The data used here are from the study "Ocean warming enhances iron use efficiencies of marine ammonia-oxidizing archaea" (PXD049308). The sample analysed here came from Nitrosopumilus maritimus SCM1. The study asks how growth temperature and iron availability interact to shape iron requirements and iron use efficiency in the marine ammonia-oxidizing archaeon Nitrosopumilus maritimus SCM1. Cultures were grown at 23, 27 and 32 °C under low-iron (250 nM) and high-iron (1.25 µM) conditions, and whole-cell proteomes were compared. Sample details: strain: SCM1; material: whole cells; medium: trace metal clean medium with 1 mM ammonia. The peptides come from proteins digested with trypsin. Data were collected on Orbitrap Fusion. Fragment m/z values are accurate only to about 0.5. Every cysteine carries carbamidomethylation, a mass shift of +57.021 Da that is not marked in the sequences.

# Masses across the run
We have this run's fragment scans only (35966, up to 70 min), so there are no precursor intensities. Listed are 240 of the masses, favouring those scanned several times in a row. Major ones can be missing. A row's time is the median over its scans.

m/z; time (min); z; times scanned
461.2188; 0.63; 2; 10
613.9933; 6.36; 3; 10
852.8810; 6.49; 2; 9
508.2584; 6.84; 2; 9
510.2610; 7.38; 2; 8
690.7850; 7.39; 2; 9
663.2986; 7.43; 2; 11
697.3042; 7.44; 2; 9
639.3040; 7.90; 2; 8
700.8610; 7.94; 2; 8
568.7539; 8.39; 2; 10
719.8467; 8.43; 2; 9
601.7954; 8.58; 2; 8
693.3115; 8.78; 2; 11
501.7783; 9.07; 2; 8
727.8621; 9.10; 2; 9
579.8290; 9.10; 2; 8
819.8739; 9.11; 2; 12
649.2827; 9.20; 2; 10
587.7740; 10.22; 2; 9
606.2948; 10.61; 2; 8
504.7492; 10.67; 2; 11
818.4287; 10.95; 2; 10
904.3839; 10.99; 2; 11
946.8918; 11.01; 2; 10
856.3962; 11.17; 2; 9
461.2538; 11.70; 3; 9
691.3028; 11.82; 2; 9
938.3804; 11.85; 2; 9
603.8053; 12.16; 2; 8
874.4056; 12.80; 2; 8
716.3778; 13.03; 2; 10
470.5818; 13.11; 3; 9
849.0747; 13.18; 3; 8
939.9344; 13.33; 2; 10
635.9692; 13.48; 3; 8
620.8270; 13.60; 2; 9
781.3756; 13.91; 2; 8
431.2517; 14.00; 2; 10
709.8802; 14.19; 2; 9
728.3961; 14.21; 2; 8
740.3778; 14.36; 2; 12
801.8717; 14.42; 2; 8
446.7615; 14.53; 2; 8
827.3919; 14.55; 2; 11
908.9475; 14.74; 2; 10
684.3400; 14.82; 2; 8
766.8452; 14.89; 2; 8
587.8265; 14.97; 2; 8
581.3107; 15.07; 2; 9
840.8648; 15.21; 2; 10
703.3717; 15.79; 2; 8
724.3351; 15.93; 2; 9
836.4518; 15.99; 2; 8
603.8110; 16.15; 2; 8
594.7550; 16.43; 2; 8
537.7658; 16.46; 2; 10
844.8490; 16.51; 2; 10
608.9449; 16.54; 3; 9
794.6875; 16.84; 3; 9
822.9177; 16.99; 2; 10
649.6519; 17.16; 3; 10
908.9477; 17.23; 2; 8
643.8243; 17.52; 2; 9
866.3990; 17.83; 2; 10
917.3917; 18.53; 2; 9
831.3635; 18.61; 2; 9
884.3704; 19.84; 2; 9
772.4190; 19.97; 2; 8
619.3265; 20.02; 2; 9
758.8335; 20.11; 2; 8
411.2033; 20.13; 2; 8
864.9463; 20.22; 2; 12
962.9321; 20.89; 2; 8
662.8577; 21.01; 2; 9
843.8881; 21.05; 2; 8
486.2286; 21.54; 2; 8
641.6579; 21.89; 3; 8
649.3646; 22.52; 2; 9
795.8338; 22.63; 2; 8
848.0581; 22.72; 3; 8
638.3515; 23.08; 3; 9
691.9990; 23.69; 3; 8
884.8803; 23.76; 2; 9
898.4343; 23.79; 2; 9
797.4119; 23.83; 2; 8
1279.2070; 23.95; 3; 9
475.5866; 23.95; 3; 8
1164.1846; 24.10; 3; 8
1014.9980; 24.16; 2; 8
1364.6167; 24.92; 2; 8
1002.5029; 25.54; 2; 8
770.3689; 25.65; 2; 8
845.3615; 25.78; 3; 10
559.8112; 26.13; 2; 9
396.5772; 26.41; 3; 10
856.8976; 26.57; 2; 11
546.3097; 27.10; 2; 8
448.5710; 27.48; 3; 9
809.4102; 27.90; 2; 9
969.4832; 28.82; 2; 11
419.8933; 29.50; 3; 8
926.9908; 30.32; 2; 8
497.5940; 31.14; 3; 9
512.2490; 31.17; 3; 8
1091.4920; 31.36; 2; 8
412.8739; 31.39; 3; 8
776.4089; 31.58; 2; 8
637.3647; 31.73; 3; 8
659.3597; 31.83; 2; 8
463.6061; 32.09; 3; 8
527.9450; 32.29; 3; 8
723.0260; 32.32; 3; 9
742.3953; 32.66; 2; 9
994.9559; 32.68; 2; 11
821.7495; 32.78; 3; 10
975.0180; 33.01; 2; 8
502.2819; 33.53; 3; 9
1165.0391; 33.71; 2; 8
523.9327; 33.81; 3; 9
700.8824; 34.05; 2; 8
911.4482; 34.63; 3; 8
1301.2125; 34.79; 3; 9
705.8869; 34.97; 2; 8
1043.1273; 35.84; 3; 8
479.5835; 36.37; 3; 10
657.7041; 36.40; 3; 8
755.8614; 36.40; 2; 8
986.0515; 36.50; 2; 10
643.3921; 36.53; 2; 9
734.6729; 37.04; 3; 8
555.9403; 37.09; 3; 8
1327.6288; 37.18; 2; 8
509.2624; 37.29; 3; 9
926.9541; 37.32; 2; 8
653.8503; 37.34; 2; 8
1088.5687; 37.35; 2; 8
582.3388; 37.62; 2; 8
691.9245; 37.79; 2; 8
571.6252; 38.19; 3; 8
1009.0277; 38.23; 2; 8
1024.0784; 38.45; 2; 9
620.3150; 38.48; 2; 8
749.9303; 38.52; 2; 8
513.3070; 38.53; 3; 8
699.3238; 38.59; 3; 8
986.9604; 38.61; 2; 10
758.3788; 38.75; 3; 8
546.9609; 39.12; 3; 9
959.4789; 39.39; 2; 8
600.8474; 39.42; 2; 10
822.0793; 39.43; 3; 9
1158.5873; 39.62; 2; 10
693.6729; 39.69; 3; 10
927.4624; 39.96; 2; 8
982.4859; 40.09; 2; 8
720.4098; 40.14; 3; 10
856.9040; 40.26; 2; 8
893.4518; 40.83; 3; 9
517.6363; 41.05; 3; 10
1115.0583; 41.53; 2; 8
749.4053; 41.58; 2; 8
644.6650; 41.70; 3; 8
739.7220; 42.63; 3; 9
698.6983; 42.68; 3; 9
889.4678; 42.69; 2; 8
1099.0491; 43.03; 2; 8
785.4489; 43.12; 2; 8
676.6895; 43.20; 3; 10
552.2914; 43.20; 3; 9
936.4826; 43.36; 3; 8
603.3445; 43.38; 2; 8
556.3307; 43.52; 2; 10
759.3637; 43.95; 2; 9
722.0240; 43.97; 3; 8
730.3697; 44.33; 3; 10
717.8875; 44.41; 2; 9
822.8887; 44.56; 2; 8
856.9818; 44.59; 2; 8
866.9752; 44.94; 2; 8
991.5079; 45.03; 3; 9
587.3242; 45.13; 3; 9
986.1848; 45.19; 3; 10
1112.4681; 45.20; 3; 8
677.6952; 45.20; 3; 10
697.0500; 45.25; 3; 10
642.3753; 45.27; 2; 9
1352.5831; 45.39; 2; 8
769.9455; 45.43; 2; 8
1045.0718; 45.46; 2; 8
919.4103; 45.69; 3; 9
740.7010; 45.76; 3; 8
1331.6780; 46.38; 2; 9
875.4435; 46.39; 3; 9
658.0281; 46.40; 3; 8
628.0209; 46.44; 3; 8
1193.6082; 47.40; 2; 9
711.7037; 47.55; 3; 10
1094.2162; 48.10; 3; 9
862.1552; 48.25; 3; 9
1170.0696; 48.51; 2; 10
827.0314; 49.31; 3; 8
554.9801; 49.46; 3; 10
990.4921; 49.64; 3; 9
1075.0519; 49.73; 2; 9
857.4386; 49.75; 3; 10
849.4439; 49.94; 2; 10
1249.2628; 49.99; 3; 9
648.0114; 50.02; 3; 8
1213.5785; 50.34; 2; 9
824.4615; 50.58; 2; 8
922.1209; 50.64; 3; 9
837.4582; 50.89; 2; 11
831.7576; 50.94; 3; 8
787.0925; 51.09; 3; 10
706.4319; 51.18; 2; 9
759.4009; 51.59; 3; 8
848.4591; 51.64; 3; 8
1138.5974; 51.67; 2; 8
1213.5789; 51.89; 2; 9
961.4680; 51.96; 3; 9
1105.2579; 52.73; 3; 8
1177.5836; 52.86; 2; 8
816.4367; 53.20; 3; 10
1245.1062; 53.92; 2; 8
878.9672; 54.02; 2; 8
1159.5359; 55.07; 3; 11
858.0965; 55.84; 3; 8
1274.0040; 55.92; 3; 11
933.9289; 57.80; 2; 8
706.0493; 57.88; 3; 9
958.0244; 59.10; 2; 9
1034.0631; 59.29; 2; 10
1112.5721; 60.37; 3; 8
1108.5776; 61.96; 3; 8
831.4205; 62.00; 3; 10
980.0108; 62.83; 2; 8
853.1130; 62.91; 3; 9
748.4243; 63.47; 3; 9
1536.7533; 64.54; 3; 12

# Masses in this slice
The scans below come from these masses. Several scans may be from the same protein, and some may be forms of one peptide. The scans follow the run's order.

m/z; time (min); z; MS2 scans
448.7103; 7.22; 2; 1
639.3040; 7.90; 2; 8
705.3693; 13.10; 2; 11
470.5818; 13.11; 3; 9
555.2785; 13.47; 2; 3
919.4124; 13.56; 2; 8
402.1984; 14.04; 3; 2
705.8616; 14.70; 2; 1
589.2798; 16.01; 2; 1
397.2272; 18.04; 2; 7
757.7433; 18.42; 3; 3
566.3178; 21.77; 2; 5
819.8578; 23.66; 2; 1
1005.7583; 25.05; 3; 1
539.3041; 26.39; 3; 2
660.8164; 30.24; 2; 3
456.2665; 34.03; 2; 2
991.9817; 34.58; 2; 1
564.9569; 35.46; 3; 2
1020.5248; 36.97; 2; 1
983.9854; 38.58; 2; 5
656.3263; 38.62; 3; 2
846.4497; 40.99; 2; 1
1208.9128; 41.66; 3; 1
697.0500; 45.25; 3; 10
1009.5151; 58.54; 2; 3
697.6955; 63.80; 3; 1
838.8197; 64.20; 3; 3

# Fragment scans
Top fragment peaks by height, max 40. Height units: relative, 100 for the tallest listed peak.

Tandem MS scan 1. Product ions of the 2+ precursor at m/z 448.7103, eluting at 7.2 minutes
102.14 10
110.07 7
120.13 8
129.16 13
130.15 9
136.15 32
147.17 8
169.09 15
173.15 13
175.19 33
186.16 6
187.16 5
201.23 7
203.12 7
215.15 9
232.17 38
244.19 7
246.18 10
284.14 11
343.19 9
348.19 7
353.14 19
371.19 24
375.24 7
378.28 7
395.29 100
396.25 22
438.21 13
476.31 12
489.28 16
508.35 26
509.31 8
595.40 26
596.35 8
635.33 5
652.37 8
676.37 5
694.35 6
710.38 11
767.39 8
Ion assignments:
102.14  a1
136.15  immonium Y
169.09  b2-H2O
175.19  y1
187.16  b2
215.15  y2-NH3
232.17  y2
284.14  b3-H2O
371.19  b4-H2O
375.24  y7-H2O++
378.28  y3-NH3
395.29  y3
396.25  y3 iso1
508.35  y4
509.31  y4 iso1
595.40  y5
596.35  y5 iso1
694.35  a7
710.38  y6
767.39  y7
Matches:
* EGDSLYGR - 99%
Source protein: Putative [LysW]-lysine/[LysW]-ornithine hydrolase (lysK, A9A1L3)

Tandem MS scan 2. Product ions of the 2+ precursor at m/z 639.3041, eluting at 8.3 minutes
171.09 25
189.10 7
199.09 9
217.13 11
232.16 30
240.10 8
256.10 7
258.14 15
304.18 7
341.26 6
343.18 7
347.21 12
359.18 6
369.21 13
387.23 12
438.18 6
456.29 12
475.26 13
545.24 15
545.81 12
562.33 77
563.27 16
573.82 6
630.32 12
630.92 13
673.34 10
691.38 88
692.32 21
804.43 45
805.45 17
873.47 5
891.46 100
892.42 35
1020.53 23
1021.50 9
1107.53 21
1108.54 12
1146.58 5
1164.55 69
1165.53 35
Ion assignments:
171.09  b2
232.16  y2
240.10  b3-H2O
258.14  b3
347.21  y3
359.18  a4
369.21  b4-H2O
387.23  b4
456.29  b5-H2O
475.26  y4
545.24  y5-NH3 or y10-H2O++
562.33  y5
563.27  y5 iso1
573.82  y11-H2O++
630.32  prec-H2O++
673.34  y6-H2O
691.38  y6
692.32  y6 iso1
804.43  y7
805.45  y7 iso1
873.47  y8-H2O
891.46  y8
892.42  y8 iso1
1020.53  y9
1021.50  y9 iso1
1107.53  y10
1108.54  y10 iso1
1146.58  y11-H2O
1164.55  y11
1165.53  y11 iso1
Matches:
* IGSESLESQDGR - 99%
Source protein: DNA/RNA-binding protein Alba (albA, A9A323)

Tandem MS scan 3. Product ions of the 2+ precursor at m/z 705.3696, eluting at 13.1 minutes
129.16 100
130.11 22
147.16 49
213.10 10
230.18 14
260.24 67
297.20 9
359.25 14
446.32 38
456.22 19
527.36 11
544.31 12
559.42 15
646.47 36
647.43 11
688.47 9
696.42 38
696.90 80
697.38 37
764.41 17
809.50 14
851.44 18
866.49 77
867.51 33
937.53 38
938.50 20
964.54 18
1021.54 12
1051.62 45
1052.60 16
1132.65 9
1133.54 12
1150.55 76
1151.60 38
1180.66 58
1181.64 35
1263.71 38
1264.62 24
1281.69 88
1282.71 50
Ion assignments:
129.16  y1-H2O
147.16  y1
213.10  b2-NH3
230.18  b2
260.24  y2
359.25  b3
446.32  y4
456.22  b4-NH3
527.36  b5-NH3
544.31  b5
559.42  y5
646.47  y6
647.43  y6 iso1
696.42  prec-H2O++
764.41  b7
809.50  y7
851.44  b8
866.49  y8
867.51  y8 iso1
937.53  y9
938.50  y9 iso1
964.54  b9
1021.54  b10
1051.62  y10
1052.60  y10 iso1
1132.65  b11-H2O
1133.54  b11-NH3
1150.55  b11
1151.60  b11 iso1
1180.66  y11
1181.64  y11 iso1
1263.71  b12
1281.69  y12
1282.71  y12 iso1
Matches:
* KTENAGYSIGEIK - 99%
Source protein: DNA/RNA-binding protein Alba (albA, A9A323)

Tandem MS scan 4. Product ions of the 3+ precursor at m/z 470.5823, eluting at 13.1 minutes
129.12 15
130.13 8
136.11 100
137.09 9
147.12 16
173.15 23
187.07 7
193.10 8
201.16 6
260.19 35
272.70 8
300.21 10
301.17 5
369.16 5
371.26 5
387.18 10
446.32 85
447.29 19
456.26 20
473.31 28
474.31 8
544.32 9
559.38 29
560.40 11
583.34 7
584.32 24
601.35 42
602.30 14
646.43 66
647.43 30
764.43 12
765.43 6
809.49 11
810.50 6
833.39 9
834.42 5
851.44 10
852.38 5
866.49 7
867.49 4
The same neutral mass as scan 3, at another charge and at about the same time. Shared peaks include that scan's b8, y1, y2, y4, y5, y6, y7 and y8.
Ion assignments:
129.12  y1-H2O
136.11  immonium Y
147.12  y1
260.19  y2
272.70  b5++
371.26  y3-H2O
446.32  y4
447.29  y4 iso1
456.26  b4-NH3
473.31  b4
474.31  b4 iso1
544.32  b5
559.38  y5
560.40  y5 iso1
583.34  b6-H2O
584.32  b6-NH3
601.35  b6
602.30  b6 iso1
646.43  y6
647.43  y6 iso1
764.43  b7
765.43  b7 iso1
809.49  y7
810.50  y7 iso1
833.39  b8-H2O
851.44  b8
852.38  b8 iso1
866.49  y8
867.49  y8 iso1
Matches:
* KTENAGYSIGEIK - 99%
Source protein: DNA/RNA-binding protein Alba (albA, A9A323)

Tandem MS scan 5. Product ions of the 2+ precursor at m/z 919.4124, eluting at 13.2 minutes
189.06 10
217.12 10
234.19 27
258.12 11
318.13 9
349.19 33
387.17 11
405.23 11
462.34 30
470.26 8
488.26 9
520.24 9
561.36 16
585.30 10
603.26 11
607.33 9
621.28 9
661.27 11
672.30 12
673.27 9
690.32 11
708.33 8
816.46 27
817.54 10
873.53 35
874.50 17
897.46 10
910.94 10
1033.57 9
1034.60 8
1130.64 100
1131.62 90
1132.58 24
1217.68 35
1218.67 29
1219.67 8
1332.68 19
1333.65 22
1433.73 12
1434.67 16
Ion assignments:
189.06  b2
217.12  y2-NH3
234.19  y2
258.12  b3-H2O
349.19  y3
387.17  b4-H2O
405.23  b4
462.34  y4
488.26  b5-H2O
561.36  y5
603.26  b6-H2O
621.28  b6
690.32  b7-H2O
708.33  b7
816.46  y8
817.54  y8 iso1
873.53  y9
874.50  y9 iso1
1033.57  y10
1130.64  y11
1131.62  y11 iso1
1217.68  y12
1218.67  y12 iso1
1332.68  y13
1433.73  y14
Matches:
* TSSETDSPCGPGTVLDSK - 99%
Source protein: Zinc-ribbon domain-containing protein (Nmar_1188, A9A5S9)

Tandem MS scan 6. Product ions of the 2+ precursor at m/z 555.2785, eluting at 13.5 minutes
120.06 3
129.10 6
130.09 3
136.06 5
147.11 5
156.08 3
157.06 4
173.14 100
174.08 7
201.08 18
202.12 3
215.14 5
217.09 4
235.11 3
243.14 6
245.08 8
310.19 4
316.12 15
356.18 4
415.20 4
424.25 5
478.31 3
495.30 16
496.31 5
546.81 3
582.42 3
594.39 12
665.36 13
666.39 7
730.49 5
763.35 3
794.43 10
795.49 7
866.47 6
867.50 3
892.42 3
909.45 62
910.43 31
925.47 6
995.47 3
Ion assignments:
129.10  y1-H2O
136.06  immonium Y
147.11  y1
173.14  a2
201.08  b2
310.19  y2
316.12  b3
424.25  y3
478.31  y4-NH3
495.30  y4
496.31  y4 iso1
594.39  y5
665.36  y6
666.39  y6 iso1
794.43  y7
892.42  y8-NH3
909.45  y8
910.43  y8 iso1
Matches:
* SIDEAVANYK - 99%
Source protein: GRAM domain-containing protein (Nmar_1532, A9A4X4)

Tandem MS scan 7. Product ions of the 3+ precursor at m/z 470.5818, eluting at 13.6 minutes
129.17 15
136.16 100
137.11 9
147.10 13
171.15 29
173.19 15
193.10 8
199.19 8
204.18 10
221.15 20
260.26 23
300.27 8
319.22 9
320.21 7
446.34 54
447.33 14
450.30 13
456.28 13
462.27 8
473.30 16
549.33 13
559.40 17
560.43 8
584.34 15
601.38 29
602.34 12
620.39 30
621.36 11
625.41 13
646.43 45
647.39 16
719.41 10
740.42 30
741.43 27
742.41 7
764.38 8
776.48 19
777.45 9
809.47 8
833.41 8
The same neutral mass as scan 3, at another charge and at about the same time. Recurring here: scan 3's b7, y1, y2, y4, y5, y6 and y7.
Ion assignments:
129.17  y1-H2O
136.16  immonium Y
147.10  y1
260.26  y2
446.34  y4
447.33  y4 iso1
456.28  b4-NH3
473.30  b4
559.40  y5
560.43  y5 iso1
584.34  b6-NH3
601.38  b6
602.34  b6 iso1
646.43  y6
647.39  y6 iso1
764.38  b7
809.47  y7
833.41  b8-H2O
Matches:
* KTENAGYSIGEIK - 99%
Source protein: DNA/RNA-binding protein Alba (albA, A9A323)

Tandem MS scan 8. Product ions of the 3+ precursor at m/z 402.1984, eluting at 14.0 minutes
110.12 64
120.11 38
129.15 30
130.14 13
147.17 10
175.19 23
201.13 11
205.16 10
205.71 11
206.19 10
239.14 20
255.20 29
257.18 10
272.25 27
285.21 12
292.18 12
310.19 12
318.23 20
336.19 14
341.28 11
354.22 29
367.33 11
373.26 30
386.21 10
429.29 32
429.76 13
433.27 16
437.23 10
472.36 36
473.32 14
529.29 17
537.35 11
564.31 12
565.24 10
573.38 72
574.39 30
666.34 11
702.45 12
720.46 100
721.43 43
Ion assignments:
110.12  immonium H
120.11  immonium F
175.19  y1
255.20  y2-NH3
272.25  y2
367.33  b6++
373.26  y3
429.29  y7++
472.36  y4
473.32  y4 iso1
537.35  y9++
573.38  y5
574.39  y5 iso1
702.45  y6-H2O
720.46  y6
721.43  y6 iso1
Matches:
* MDTHFTVTPR - 99%
Source protein: Putative [LysW]-lysine/[LysW]-ornithine hydrolase (lysK, A9A1L3)

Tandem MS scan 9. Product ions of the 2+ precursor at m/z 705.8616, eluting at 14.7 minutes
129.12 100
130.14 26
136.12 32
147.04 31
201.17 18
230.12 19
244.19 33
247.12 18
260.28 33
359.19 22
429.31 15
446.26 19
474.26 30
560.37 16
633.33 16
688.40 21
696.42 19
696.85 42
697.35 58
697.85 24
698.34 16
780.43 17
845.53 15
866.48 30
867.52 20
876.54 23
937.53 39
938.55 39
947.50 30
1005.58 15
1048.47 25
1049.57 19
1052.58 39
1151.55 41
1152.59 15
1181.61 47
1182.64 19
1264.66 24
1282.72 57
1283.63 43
Relative to scan 4, the neutral mass is about 0.98 Da heavier. Recurring here: that scan's y1, y2, y4 and y8.
Ion assignments:
129.12  y1-H2O
136.12  immonium Y
147.04  y1
230.12  b2
260.28  y2
359.19  b3
429.31  y4-NH3
446.26  y4
474.26  b4
697.35  prec-H2O++
866.48  y8
867.52  y8 iso1
937.53  y9
947.50  b9-H2O
1005.58  b10-NH3
1052.58  y10
1151.55  b11
1152.59  b11 iso1
1181.61  y11
1182.64  y11 iso1
1264.66  b12
1282.72  y12
1283.63  y12 iso1
Matches:
* KTEN[Deamidated]AGYSIGEIK - 98%
Source protein: DNA/RNA-binding protein Alba (albA, A9A323)

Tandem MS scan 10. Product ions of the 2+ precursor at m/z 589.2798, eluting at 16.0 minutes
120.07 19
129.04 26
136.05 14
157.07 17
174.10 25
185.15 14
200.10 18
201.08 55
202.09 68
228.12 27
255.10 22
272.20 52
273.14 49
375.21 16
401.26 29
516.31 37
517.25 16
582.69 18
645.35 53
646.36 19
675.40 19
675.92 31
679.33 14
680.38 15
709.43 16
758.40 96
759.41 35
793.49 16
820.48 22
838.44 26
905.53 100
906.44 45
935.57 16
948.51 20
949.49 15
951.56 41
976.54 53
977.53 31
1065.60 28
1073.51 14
Ion assignments:
120.07  immonium F
157.07  y1-H2O
174.10  a2
185.15  b2-NH3
202.09  b2
255.10  b3-H2O or y2-NH3
272.20  y2
401.26  y3
516.31  y4
517.25  y4 iso1
645.35  y5
646.36  y5 iso1
758.40  y6
759.41  y6 iso1
905.53  y7
976.54  y8
977.53  y8 iso1
Matches:
* NSAFLEDEPR - 99%
Source protein: Haloacid dehalogenase domain protein hydrolase (Nmar_1556, A9A5X4)

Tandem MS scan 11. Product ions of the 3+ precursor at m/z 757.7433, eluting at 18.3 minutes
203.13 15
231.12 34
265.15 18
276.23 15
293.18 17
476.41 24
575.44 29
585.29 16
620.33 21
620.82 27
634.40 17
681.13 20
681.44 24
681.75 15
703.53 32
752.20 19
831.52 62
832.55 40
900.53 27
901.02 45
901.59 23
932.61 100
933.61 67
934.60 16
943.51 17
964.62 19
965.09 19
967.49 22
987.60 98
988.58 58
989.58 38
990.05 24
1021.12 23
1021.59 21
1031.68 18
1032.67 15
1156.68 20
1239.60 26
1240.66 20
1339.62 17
Ion assignments:
203.13  a2
231.12  b2
276.23  y2
681.44  y18+++
752.20  prec-H2O+++
900.53  y16++
943.51  b8
964.62  y17++
987.60  y9
988.58  y9 iso1
1021.12  y18++
1156.68  b10
Matches:
* TELKDEQVNVKPTIVEATEK - 90%
Source protein: Zinc-ribbon domain-containing protein (Nmar_1188, A9A5S9)

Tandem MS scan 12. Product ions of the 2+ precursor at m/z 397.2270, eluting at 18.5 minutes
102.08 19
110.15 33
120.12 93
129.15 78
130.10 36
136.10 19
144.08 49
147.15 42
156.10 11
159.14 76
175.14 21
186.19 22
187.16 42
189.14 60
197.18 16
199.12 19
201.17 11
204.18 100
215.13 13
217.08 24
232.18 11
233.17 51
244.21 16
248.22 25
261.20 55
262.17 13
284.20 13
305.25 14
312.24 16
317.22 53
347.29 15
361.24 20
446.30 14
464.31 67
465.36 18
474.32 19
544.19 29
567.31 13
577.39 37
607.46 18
Ion assignments:
120.12  immonium F
129.15  y1-H2O
147.15  y1
186.19  y2-H2O
189.14  a2
199.12  b2-H2O
204.18  y2
217.08  b2
312.24  b3-H2O
317.22  y3
464.31  y4
465.36  y4 iso1
577.39  y5
Matches:
* DTIFIGK - 99%
Source protein: DNA/RNA-binding protein Alba (albA, A9A323)

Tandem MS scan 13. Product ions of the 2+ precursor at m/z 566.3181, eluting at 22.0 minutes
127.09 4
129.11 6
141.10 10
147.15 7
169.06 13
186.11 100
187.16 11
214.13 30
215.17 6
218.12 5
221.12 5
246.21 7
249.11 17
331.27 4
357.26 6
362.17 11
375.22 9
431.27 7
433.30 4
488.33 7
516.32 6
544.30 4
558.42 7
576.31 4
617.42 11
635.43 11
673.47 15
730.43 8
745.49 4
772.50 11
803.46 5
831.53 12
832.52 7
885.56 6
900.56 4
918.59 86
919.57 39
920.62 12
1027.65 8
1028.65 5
Ion assignments:
129.11  y1-H2O
147.15  y1
186.11  a2
214.13  b2
246.21  y2
357.26  y3-H2O
375.22  y3
488.33  y4
617.42  y5
730.43  y6
831.53  y7
832.52  y7 iso1
900.56  y8-H2O
918.59  y8
919.57  y8 iso1
Matches:
* NVSTIEIEVK - 99%
Source protein: DNA/RNA-binding protein Alba (albA, A9A323)

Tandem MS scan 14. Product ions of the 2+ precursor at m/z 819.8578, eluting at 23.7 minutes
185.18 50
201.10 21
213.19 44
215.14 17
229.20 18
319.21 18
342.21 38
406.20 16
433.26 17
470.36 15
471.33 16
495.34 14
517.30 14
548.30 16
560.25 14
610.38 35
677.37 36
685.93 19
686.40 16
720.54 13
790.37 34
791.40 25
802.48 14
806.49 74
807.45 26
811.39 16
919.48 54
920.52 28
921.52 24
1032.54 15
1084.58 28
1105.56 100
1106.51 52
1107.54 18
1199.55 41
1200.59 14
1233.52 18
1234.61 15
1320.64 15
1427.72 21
Ion assignments:
319.21  b3
406.20  b4
433.26  y3
517.30  b5-NH3
548.30  y4
677.37  y5
790.37  y6
919.48  y7
920.52  y7 iso1
1105.56  y8
1106.51  y8 iso1
1233.52  y9
1234.61  y9 iso1
1320.64  y10
Matches:
* FGNSQWEIEDEER - 99%
Source protein: Uncharacterized protein (Nmar_0636, A9A3A3)

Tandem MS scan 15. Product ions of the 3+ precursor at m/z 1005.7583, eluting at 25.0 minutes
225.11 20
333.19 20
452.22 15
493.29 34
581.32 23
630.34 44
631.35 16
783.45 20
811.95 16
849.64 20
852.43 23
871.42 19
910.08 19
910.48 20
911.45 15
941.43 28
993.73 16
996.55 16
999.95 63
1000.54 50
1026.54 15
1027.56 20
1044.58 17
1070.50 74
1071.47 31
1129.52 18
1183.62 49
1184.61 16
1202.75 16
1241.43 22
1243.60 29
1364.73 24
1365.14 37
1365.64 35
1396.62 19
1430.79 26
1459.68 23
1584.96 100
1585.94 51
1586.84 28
Ion assignments:
225.11  b2
333.19  y2
452.22  b4
493.29  y3
581.32  b5
630.34  y4
631.35  y4 iso1
783.45  b7
852.43  y13++ or b8-H2O
871.42  y6
941.43  b9
999.95  prec-H2O+++
1000.54  y7
1070.50  b10
1071.47  b10 iso1
1129.52  y8
1183.62  b11
1184.61  b11 iso1
1243.60  y9
1430.79  y24-H2O++
1459.68  y11
Matches:
* HSNLESDSAEIEDESENEEQIHCWK - 99%
Source protein: Zinc-ribbon domain-containing protein (Nmar_1188, A9A5S9)

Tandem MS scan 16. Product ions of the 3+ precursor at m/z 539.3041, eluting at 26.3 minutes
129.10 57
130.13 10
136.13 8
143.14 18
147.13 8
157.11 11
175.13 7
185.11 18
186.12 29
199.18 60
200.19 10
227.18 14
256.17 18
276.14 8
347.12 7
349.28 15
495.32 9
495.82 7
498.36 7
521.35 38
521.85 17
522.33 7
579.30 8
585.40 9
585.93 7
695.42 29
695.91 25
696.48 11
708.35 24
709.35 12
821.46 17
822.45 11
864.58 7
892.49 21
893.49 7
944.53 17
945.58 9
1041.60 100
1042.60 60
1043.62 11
Ion assignments:
129.10  y1-H2O
136.13  immonium Y
147.13  y1
199.18  a2
227.18  b2
276.14  y2
521.35  y9++
585.40  y10++
695.42  y12++
944.53  y8
945.58  y8 iso1
1041.60  y9
1042.60  y9 iso1
Matches:
* IIYGKPPSLEELEK - 90%
Source protein: Dehydrogenase (Flavoprotein)-like protein (Nmar_0359, A9A471)

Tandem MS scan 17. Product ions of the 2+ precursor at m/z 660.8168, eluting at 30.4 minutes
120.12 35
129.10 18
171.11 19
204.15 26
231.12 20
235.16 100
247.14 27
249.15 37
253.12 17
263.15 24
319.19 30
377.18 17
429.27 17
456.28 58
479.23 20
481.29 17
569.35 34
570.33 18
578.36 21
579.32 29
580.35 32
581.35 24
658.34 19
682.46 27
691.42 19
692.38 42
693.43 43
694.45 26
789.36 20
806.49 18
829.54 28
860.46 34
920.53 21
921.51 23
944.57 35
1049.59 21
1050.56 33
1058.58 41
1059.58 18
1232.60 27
Ion assignments:
120.12  immonium F
129.10  y1-H2O
204.15  y2
235.16  a2
263.15  b2
319.19  y3
377.18  b3
456.28  y4
569.35  y5
682.46  y6
829.54  y7
944.57  y8
1058.58  y9
1059.58  y9 iso1
Matches:
* DFNDFLIHDGK - 99%
Source protein: Dehydrogenase (Flavoprotein)-like protein (Nmar_0359, A9A471)

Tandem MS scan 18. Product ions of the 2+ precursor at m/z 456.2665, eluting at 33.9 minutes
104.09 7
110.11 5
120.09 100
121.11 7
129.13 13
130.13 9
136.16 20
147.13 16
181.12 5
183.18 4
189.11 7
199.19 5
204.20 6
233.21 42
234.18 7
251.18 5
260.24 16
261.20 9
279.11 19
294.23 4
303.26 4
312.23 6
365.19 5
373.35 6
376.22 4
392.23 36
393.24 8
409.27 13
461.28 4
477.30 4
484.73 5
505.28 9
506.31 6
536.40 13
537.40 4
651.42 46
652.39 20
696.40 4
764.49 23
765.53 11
Ion assignments:
129.13  y1-H2O
136.16  immonium Y
147.13  y1
233.21  a2
260.24  y2
261.20  b2
373.35  y3
376.22  b3
536.40  y4
537.40  y4 iso1
651.42  y5
652.39  b5
764.49  y6
Matches:
* FLDYLIK - 99%
Source protein: Transcriptional regulator (Nmar_1497, A9A4T9)

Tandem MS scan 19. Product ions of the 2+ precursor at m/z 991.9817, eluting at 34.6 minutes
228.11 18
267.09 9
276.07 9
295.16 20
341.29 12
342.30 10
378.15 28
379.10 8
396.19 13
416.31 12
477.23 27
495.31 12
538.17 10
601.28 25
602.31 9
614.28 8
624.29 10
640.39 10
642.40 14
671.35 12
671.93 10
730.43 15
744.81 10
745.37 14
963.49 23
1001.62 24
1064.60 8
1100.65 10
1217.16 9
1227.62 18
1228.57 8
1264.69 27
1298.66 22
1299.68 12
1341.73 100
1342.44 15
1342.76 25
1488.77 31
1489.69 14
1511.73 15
Ion assignments:
267.09  a2
295.16  b2
378.15  b3-H2O
379.10  b3-H2O iso1
396.19  b3
477.23  b4-H2O
495.31  b4
601.28  y5
602.31  y5 iso1
624.29  b5-H2O
642.40  b5
671.35  y13++
730.43  y6
1001.62  y9
1100.65  y10
1227.62  y12-NH3
1228.57  y12-NH3 iso1
1341.73  y13
1488.77  y14
1489.69  y14 iso1
Matches:
* M[Oxidation]FTVFPGSVTGIEPDNQK - 90%
Source protein: Short-chain dehydrogenase/reductase SDR (Nmar_1043, A9A3K7)

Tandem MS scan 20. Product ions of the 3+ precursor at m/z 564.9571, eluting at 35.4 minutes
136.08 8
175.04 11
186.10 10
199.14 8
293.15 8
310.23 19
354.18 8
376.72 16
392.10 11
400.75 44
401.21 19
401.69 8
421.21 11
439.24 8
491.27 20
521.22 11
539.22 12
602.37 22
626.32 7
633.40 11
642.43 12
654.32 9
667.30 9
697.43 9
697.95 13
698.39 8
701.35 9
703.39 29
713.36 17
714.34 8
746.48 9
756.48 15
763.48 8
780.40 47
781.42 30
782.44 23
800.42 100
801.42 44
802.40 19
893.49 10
Ion assignments:
136.08  immonium Y
186.10  b3++
293.15  y2-NH3
310.23  y2
354.18  b3-NH3
400.75  y6++
421.21  y3-H2O
439.24  y3
602.37  y4
633.40  b5
703.39  y5
780.40  b6
781.42  b6 iso1
800.42  y6
801.42  y6 iso1
893.49  b7
Matches:
* LKEDFFLPTYEYK - 99%
Source protein: Dehydrogenase (Flavoprotein)-like protein (Nmar_0359, A9A471)

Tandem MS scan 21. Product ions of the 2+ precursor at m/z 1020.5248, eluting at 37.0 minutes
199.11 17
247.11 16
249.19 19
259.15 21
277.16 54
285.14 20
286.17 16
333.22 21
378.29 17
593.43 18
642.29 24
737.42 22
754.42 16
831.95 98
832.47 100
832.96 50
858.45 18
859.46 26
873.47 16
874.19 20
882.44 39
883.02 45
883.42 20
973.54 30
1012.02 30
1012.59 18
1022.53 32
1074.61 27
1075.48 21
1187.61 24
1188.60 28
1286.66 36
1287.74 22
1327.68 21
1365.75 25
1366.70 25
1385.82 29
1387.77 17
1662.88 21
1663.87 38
Ion assignments:
249.19  a2
259.15  b2-H2O
277.16  b2
333.22  y3
378.29  b3
593.43  y5
831.95  y15++
873.47  b8-H2O
882.44  y16++
1365.75  y12
1366.70  y12 iso1
1662.88  y15
Matches:
* LYTPSLSEKPMAEFLADK - 90%
Source protein: Putative [LysW]-lysine/[LysW]-ornithine hydrolase (lysK, A9A1L3)

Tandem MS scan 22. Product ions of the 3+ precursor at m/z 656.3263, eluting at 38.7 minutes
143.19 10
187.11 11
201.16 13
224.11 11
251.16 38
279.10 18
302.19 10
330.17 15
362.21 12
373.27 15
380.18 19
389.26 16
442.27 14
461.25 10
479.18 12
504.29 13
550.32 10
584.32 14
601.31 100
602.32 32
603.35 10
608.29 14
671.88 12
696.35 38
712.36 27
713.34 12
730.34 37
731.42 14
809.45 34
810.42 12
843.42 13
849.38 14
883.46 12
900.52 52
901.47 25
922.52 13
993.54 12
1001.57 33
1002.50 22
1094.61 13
Relative to scan 19, this peptide measures about 15.99 Da lighter. Shared peaks include that scan's y5, y6 and y9. Shifted by that mass: that scan's b2 to 279.10, b3 to 380.18, b4 to 479.18.
Ion assignments:
251.16  a2
279.10  b2
362.21  b3-H2O or b6++
380.18  b3
389.26  y3
461.25  b4-H2O
479.18  b4
504.29  y4
584.32  y5-NH3
601.31  y5
602.32  y5 iso1
608.29  b5-H2O
712.36  y6-H2O
730.34  y6
731.42  y6 iso1
843.42  y7
849.38  b8-H2O
883.46  y8-NH3
900.52  y8
901.47  y8 iso1
1001.57  y9
1002.50  y9 iso1
Matches:
* MFTVFPGSVTGIEPDNQK - 99%
Source protein: Short-chain dehydrogenase/reductase SDR (Nmar_1043, A9A3K7)

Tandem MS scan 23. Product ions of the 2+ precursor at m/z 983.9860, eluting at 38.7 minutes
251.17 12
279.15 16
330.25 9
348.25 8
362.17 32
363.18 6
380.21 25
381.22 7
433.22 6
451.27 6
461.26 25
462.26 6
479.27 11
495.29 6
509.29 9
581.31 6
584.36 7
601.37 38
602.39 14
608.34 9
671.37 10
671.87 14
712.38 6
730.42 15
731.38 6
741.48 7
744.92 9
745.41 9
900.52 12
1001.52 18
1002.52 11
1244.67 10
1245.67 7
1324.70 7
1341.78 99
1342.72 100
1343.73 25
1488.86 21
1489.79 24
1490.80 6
The same neutral mass as scan 22, in a different charge state and at about the same time. Shared peaks include that scan's b2, b3, b4, y5, y6, y8 and y9.
Ion assignments:
251.17  a2
279.15  b2
362.17  b3-H2O
380.21  b3
381.22  b3 iso1
451.27  a4
461.26  b4-H2O
479.27  b4
584.36  y5-NH3
601.37  y5
602.39  y5 iso1
608.34  b5-H2O
671.37  y13++
712.38  y6-H2O
730.42  y6
731.38  y6 iso1
744.92  y14++
900.52  y8
1001.52  y9
1002.52  y9 iso1
1244.67  y12
1245.67  y12 iso1
1324.70  y13-NH3
1341.78  y13
1342.72  y13 iso1
1488.86  y14
1489.79  y14 iso1
Matches:
* MFTVFPGSVTGIEPDNQK - 99%
Source protein: Short-chain dehydrogenase/reductase SDR (Nmar_1043, A9A3K7)

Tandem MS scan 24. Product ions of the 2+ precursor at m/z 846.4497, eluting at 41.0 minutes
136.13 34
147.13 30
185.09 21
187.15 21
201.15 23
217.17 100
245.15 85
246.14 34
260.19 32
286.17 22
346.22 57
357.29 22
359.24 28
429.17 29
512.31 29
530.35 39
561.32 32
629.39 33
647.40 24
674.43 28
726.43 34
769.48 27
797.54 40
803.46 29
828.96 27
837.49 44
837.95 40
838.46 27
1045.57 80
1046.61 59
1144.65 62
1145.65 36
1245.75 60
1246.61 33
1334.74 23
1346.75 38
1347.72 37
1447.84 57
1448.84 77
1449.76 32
Ion assignments:
147.13  y1
217.17  a2
245.15  b2
260.19  y2
346.22  b3
359.24  y3
429.17  b4-H2O
530.35  b5-H2O
561.32  y5
629.39  b6-H2O
647.40  b6
674.43  y6
803.46  y7
837.49  prec-H2O++
1045.57  y9
1046.61  y9 iso1
1144.65  y10
1145.65  y10 iso1
1245.75  y11
1246.61  y11 iso1
1346.75  y12
1347.72  y12 iso1
1447.84  y13
Matches:
* PFTTTVNQELSDVLK - 99%
Source protein: Short-chain dehydrogenase/reductase SDR (Nmar_1043, A9A3K7)

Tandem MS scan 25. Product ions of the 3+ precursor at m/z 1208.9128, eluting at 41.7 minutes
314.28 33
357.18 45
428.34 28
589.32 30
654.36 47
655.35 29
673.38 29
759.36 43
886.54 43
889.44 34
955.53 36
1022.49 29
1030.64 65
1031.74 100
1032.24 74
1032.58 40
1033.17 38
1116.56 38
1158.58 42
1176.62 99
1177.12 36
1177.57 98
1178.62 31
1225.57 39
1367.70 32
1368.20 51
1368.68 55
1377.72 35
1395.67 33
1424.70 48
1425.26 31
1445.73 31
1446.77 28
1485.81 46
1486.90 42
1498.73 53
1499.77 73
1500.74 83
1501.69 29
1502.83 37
Ion assignments:
889.44  b9
1022.49  y19-H2O++
1031.74  y19++
1176.62  y10
1367.70  y25++
1445.73  y13
1446.77  y13 iso1
1502.83  y14
Matches:
* TGTGDMNVLGTQWSIPVVTYGPGDPHEAHTIDEK via the M+2 peak - 55%
Source protein: Putative [LysW]-lysine/[LysW]-ornithine hydrolase (lysK, A9A1L3), if the peptide is right

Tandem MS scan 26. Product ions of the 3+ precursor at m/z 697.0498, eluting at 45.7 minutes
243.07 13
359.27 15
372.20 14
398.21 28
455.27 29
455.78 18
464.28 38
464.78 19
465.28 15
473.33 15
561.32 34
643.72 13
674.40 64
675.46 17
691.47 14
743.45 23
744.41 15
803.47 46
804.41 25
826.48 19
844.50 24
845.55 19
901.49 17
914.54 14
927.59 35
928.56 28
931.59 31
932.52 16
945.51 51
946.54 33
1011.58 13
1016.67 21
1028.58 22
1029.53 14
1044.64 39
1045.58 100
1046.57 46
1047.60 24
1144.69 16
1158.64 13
Relative to scan 24, the neutral mass is about 397.24 Da heavier. The peaks in common include that scan's y3, y5, y6, y7, y9 and y10. Moved by the same mass: scan 24's b3 to 743.45 (b7 here), b6 to 1044.64 (b10 here).
Ion assignments:
359.27  y3
372.20  b7++
398.21  b4
464.28  b9-H2O++
473.33  b9++
561.32  y5
643.72  b12++
674.40  y6
675.46  y6 iso1
743.45  b7
803.47  y7
804.41  y7 iso1
826.48  b8-H2O
844.50  b8
914.54  y8-NH3
931.59  y8
932.52  y8 iso1
945.51  b9
946.54  b9 iso1
1016.67  y18++
1028.58  y9-NH3
1029.53  y9-NH3 iso1
1044.64  b10
1045.58  y9
1046.57  y9 iso1
1144.69  y10
1158.64  b11
Matches:
* GALRPFTTTVNQELSDVLK - 99%
Source protein: Short-chain dehydrogenase/reductase SDR (Nmar_1043, A9A3K7)

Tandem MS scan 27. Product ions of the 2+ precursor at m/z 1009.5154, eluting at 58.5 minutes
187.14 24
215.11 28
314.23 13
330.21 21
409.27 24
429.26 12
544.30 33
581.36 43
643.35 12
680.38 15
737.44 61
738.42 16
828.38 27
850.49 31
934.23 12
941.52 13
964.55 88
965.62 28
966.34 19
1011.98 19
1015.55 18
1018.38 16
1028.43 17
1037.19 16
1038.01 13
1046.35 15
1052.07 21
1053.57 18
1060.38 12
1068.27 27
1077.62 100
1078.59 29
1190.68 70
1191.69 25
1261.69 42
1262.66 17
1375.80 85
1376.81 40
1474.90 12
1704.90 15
Ion assignments:
187.14  a2
215.11  b2
314.23  b3
409.27  y3
429.26  b4
544.30  b5
581.36  y5
643.35  b6
680.38  y6
737.44  y7
738.42  y7 iso1
828.38  b8
850.49  y8
941.52  b9
964.55  y9
965.62  y9 iso1
1077.62  y10
1078.59  y10 iso1
1190.68  y11
1191.69  y11 iso1
1261.69  y12
1262.66  y12 iso1
1375.80  y13
1376.81  y13 iso1
1474.90  y14
1704.90  y16
Matches:
* DVVDDVNALLNLGVGDAYR - 99%
Source protein: Zinc-ribbon domain-containing protein (Nmar_1188, A9A5S9)

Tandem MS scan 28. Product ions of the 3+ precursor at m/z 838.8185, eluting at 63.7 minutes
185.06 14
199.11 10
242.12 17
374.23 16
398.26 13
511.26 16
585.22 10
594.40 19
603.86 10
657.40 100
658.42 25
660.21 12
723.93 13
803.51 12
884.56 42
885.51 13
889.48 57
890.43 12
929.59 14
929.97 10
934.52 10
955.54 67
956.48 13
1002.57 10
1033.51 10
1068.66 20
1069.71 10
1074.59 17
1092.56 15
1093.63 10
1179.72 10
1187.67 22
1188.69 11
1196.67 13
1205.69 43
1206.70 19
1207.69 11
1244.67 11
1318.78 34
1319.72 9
Ion assignments:
242.12  y2-H2O
374.23  y3
594.40  b11-H2O++
657.40  y6
658.42  y6 iso1
660.21  b12++
723.93  b13++
803.51  b7
884.56  y8
885.51  y8 iso1
929.59  b17++
955.54  y9
956.48  y9 iso1
1068.66  y10
1069.71  y10 iso1
1074.59  b10-H2O
1092.56  b10
1093.63  b10 iso1
1179.72  y11-NH3
1187.67  b11-H2O
1188.69  b11-H2O iso1
1196.67  y11
1205.69  b11
1206.70  b11 iso1
1318.78  b12
1319.72  b12 iso1
Matches:
* KPLMAYVTSTLIQLANIPSVNIK - 90%
Source protein: DNA/RNA-binding protein Alba (albA, A9A323)

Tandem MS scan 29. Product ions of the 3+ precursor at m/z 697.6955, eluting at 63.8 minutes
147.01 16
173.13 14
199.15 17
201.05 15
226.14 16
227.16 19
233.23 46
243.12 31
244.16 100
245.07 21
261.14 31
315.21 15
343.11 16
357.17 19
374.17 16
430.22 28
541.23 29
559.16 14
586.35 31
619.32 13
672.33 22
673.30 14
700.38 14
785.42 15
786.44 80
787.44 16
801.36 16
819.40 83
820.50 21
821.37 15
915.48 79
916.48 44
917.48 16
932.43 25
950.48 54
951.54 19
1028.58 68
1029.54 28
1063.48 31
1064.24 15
Ion assignments:
147.01  y1
226.14  y2-H2O
227.16  y2-NH3
233.23  a2
243.12  b2-H2O
244.16  y2
261.14  b2
357.17  y3
586.35  y5
672.33  b7-H2O
786.44  y7
787.44  y7 iso1
801.36  b8-H2O or b15-H2O++
819.40  b8
820.50  b8 iso1
915.48  y8
916.48  y8 iso1
932.43  b9-H2O
950.48  b9
951.54  b9 iso1
1028.58  y9
1029.54  y9 iso1
1063.48  b10
Matches:
* LFADSGVEMILESINDIPK - 99%
Source protein: Haloacid dehalogenase domain protein hydrolase (Nmar_1556, A9A5X4)

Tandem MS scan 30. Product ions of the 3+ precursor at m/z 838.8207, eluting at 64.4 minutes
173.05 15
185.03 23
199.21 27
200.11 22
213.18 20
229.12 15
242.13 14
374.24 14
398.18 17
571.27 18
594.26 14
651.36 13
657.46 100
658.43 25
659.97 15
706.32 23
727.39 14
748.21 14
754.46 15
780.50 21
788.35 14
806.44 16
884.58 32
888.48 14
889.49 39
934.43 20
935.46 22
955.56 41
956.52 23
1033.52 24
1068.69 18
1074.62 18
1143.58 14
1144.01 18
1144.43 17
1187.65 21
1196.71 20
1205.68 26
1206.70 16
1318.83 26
Same precursor as scan 28. The peaks in common include scan 28's b12, b12++, y3, y6, y8, y9, y10 and y11.
Ion assignments:
242.13  y2-H2O
374.24  y3
651.36  b12-NH3++ or b12-H2O++
657.46  y6
658.43  y6 iso1
659.97  b12++
780.50  b14++
806.44  y15++
884.58  y8
955.56  y9
956.52  y9 iso1
1068.69  y10
1074.62  b10-H2O
1187.65  b11-H2O
1196.71  y11
1205.68  b11
1206.70  b11 iso1
1318.83  b12
Matches:
* KPLMAYVTSTLIQLANIPSVNIK - 90%
Source protein: DNA/RNA-binding protein Alba (albA, A9A323)

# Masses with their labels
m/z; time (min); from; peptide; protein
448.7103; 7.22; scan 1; EGDSLYGR; lysK
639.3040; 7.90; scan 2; IGSESLESQDGR; albA
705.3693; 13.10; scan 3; KTENAGYSIGEIK; albA
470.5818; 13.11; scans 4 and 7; KTENAGYSIGEIK; albA
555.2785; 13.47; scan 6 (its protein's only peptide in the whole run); SIDEAVANYK; GRAM domain-containing protein (A9A4X4) (rests on one peptide)
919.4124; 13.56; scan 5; TSSETDSPCGPGTVLDSK; Zinc-ribbon domain-containing protein (A9A5S9)
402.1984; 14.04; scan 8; MDTHFTVTPR; lysK
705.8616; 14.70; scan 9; KTEN[Deamidated]AGYSIGEIK; albA
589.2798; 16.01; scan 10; NSAFLEDEPR; Haloacid dehalogenase domain protein hydrolase (A9A5X4)
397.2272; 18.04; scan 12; DTIFIGK; albA
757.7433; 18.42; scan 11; TELKDEQVNVKPTIVEATEK; Zinc-ribbon domain-containing protein (A9A5S9)
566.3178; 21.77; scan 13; NVSTIEIEVK; albA
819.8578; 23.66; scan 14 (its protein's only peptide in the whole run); FGNSQWEIEDEER; Uncharacterized protein (A9A3A3) (rests on one peptide)
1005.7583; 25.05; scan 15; HSNLESDSAEIEDESENEEQIHCWK; Zinc-ribbon domain-containing protein (A9A5S9)
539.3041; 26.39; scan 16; IIYGKPPSLEELEK; Dehydrogenase (Flavoprotein)-like protein (A9A471)
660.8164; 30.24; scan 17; DFNDFLIHDGK; Dehydrogenase (Flavoprotein)-like protein (A9A471)
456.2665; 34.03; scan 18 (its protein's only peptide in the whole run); FLDYLIK; Transcriptional regulator (A9A4T9) (rests on one peptide)
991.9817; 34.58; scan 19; M[Oxidation]FTVFPGSVTGIEPDNQK; Short-chain dehydrogenase/reductase SDR (A9A3K7)
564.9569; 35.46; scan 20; LKEDFFLPTYEYK; Dehydrogenase (Flavoprotein)-like protein (A9A471)
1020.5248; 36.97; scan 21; LYTPSLSEKPMAEFLADK; lysK
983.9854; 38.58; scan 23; MFTVFPGSVTGIEPDNQK; Short-chain dehydrogenase/reductase SDR (A9A3K7)
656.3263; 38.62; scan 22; MFTVFPGSVTGIEPDNQK; Short-chain dehydrogenase/reductase SDR (A9A3K7)
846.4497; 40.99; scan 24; PFTTTVNQELSDVLK; Short-chain dehydrogenase/reductase SDR (A9A3K7)
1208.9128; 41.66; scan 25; TGTGDMNVLGTQWSIPVVTYGPGDPHEAHTIDEK via the M+2 peak (uncertain); lysK, if the peptide is right
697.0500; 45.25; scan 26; GALRPFTTTVNQELSDVLK; Short-chain dehydrogenase/reductase SDR (A9A3K7)
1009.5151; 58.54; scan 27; DVVDDVNALLNLGVGDAYR; Zinc-ribbon domain-containing protein (A9A5S9)
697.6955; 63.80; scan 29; LFADSGVEMILESINDIPK; Haloacid dehalogenase domain protein hydrolase (A9A5X4)
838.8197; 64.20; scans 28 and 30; KPLMAYVTSTLIQLANIPSVNIK; albA

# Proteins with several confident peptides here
- Scans 1, 8 and 21: 3 peptides of Putative [LysW]-lysine/[LysW]-ornithine hydrolase (lysK, A9A1L3). These scans cover residues 1-10, 22-39 and 85-92 of its 375 residues. Scan 25 may belong here too.
- Scans 2, 3, 4, 7, 9, 12, 13, 28 and 30: 5 peptides of DNA/RNA-binding protein Alba (albA, A9A323). These scans cover residues 7-36, 55-79 and 82-91 of its 95 residues.
- Scans 5, 11, 15 and 27: 4 peptides of Zinc-ribbon domain-containing protein (Nmar_1188, A9A5S9). These scans cover residues 5-23, 56-80 and 158-195 of its 265 residues.
- Scans 10 and 29: 2 peptides of Haloacid dehalogenase domain protein hydrolase (Nmar_1556, A9A5X4). These scans cover residues 211-220 and 283-301 of its 306 residues.
- Scans 16, 17 and 20: 3 peptides of Dehydrogenase (Flavoprotein)-like protein (Nmar_0359, A9A471). These scans cover residues 55-65, 102-115 and 134-146 of its 332 residues.
- Scans 19, 22, 23, 24 and 26: 3 peptides of Short-chain dehydrogenase/reductase SDR (Nmar_1043, A9A3K7). These scans cover residues 521-539 and 544-561 of its 588 residues.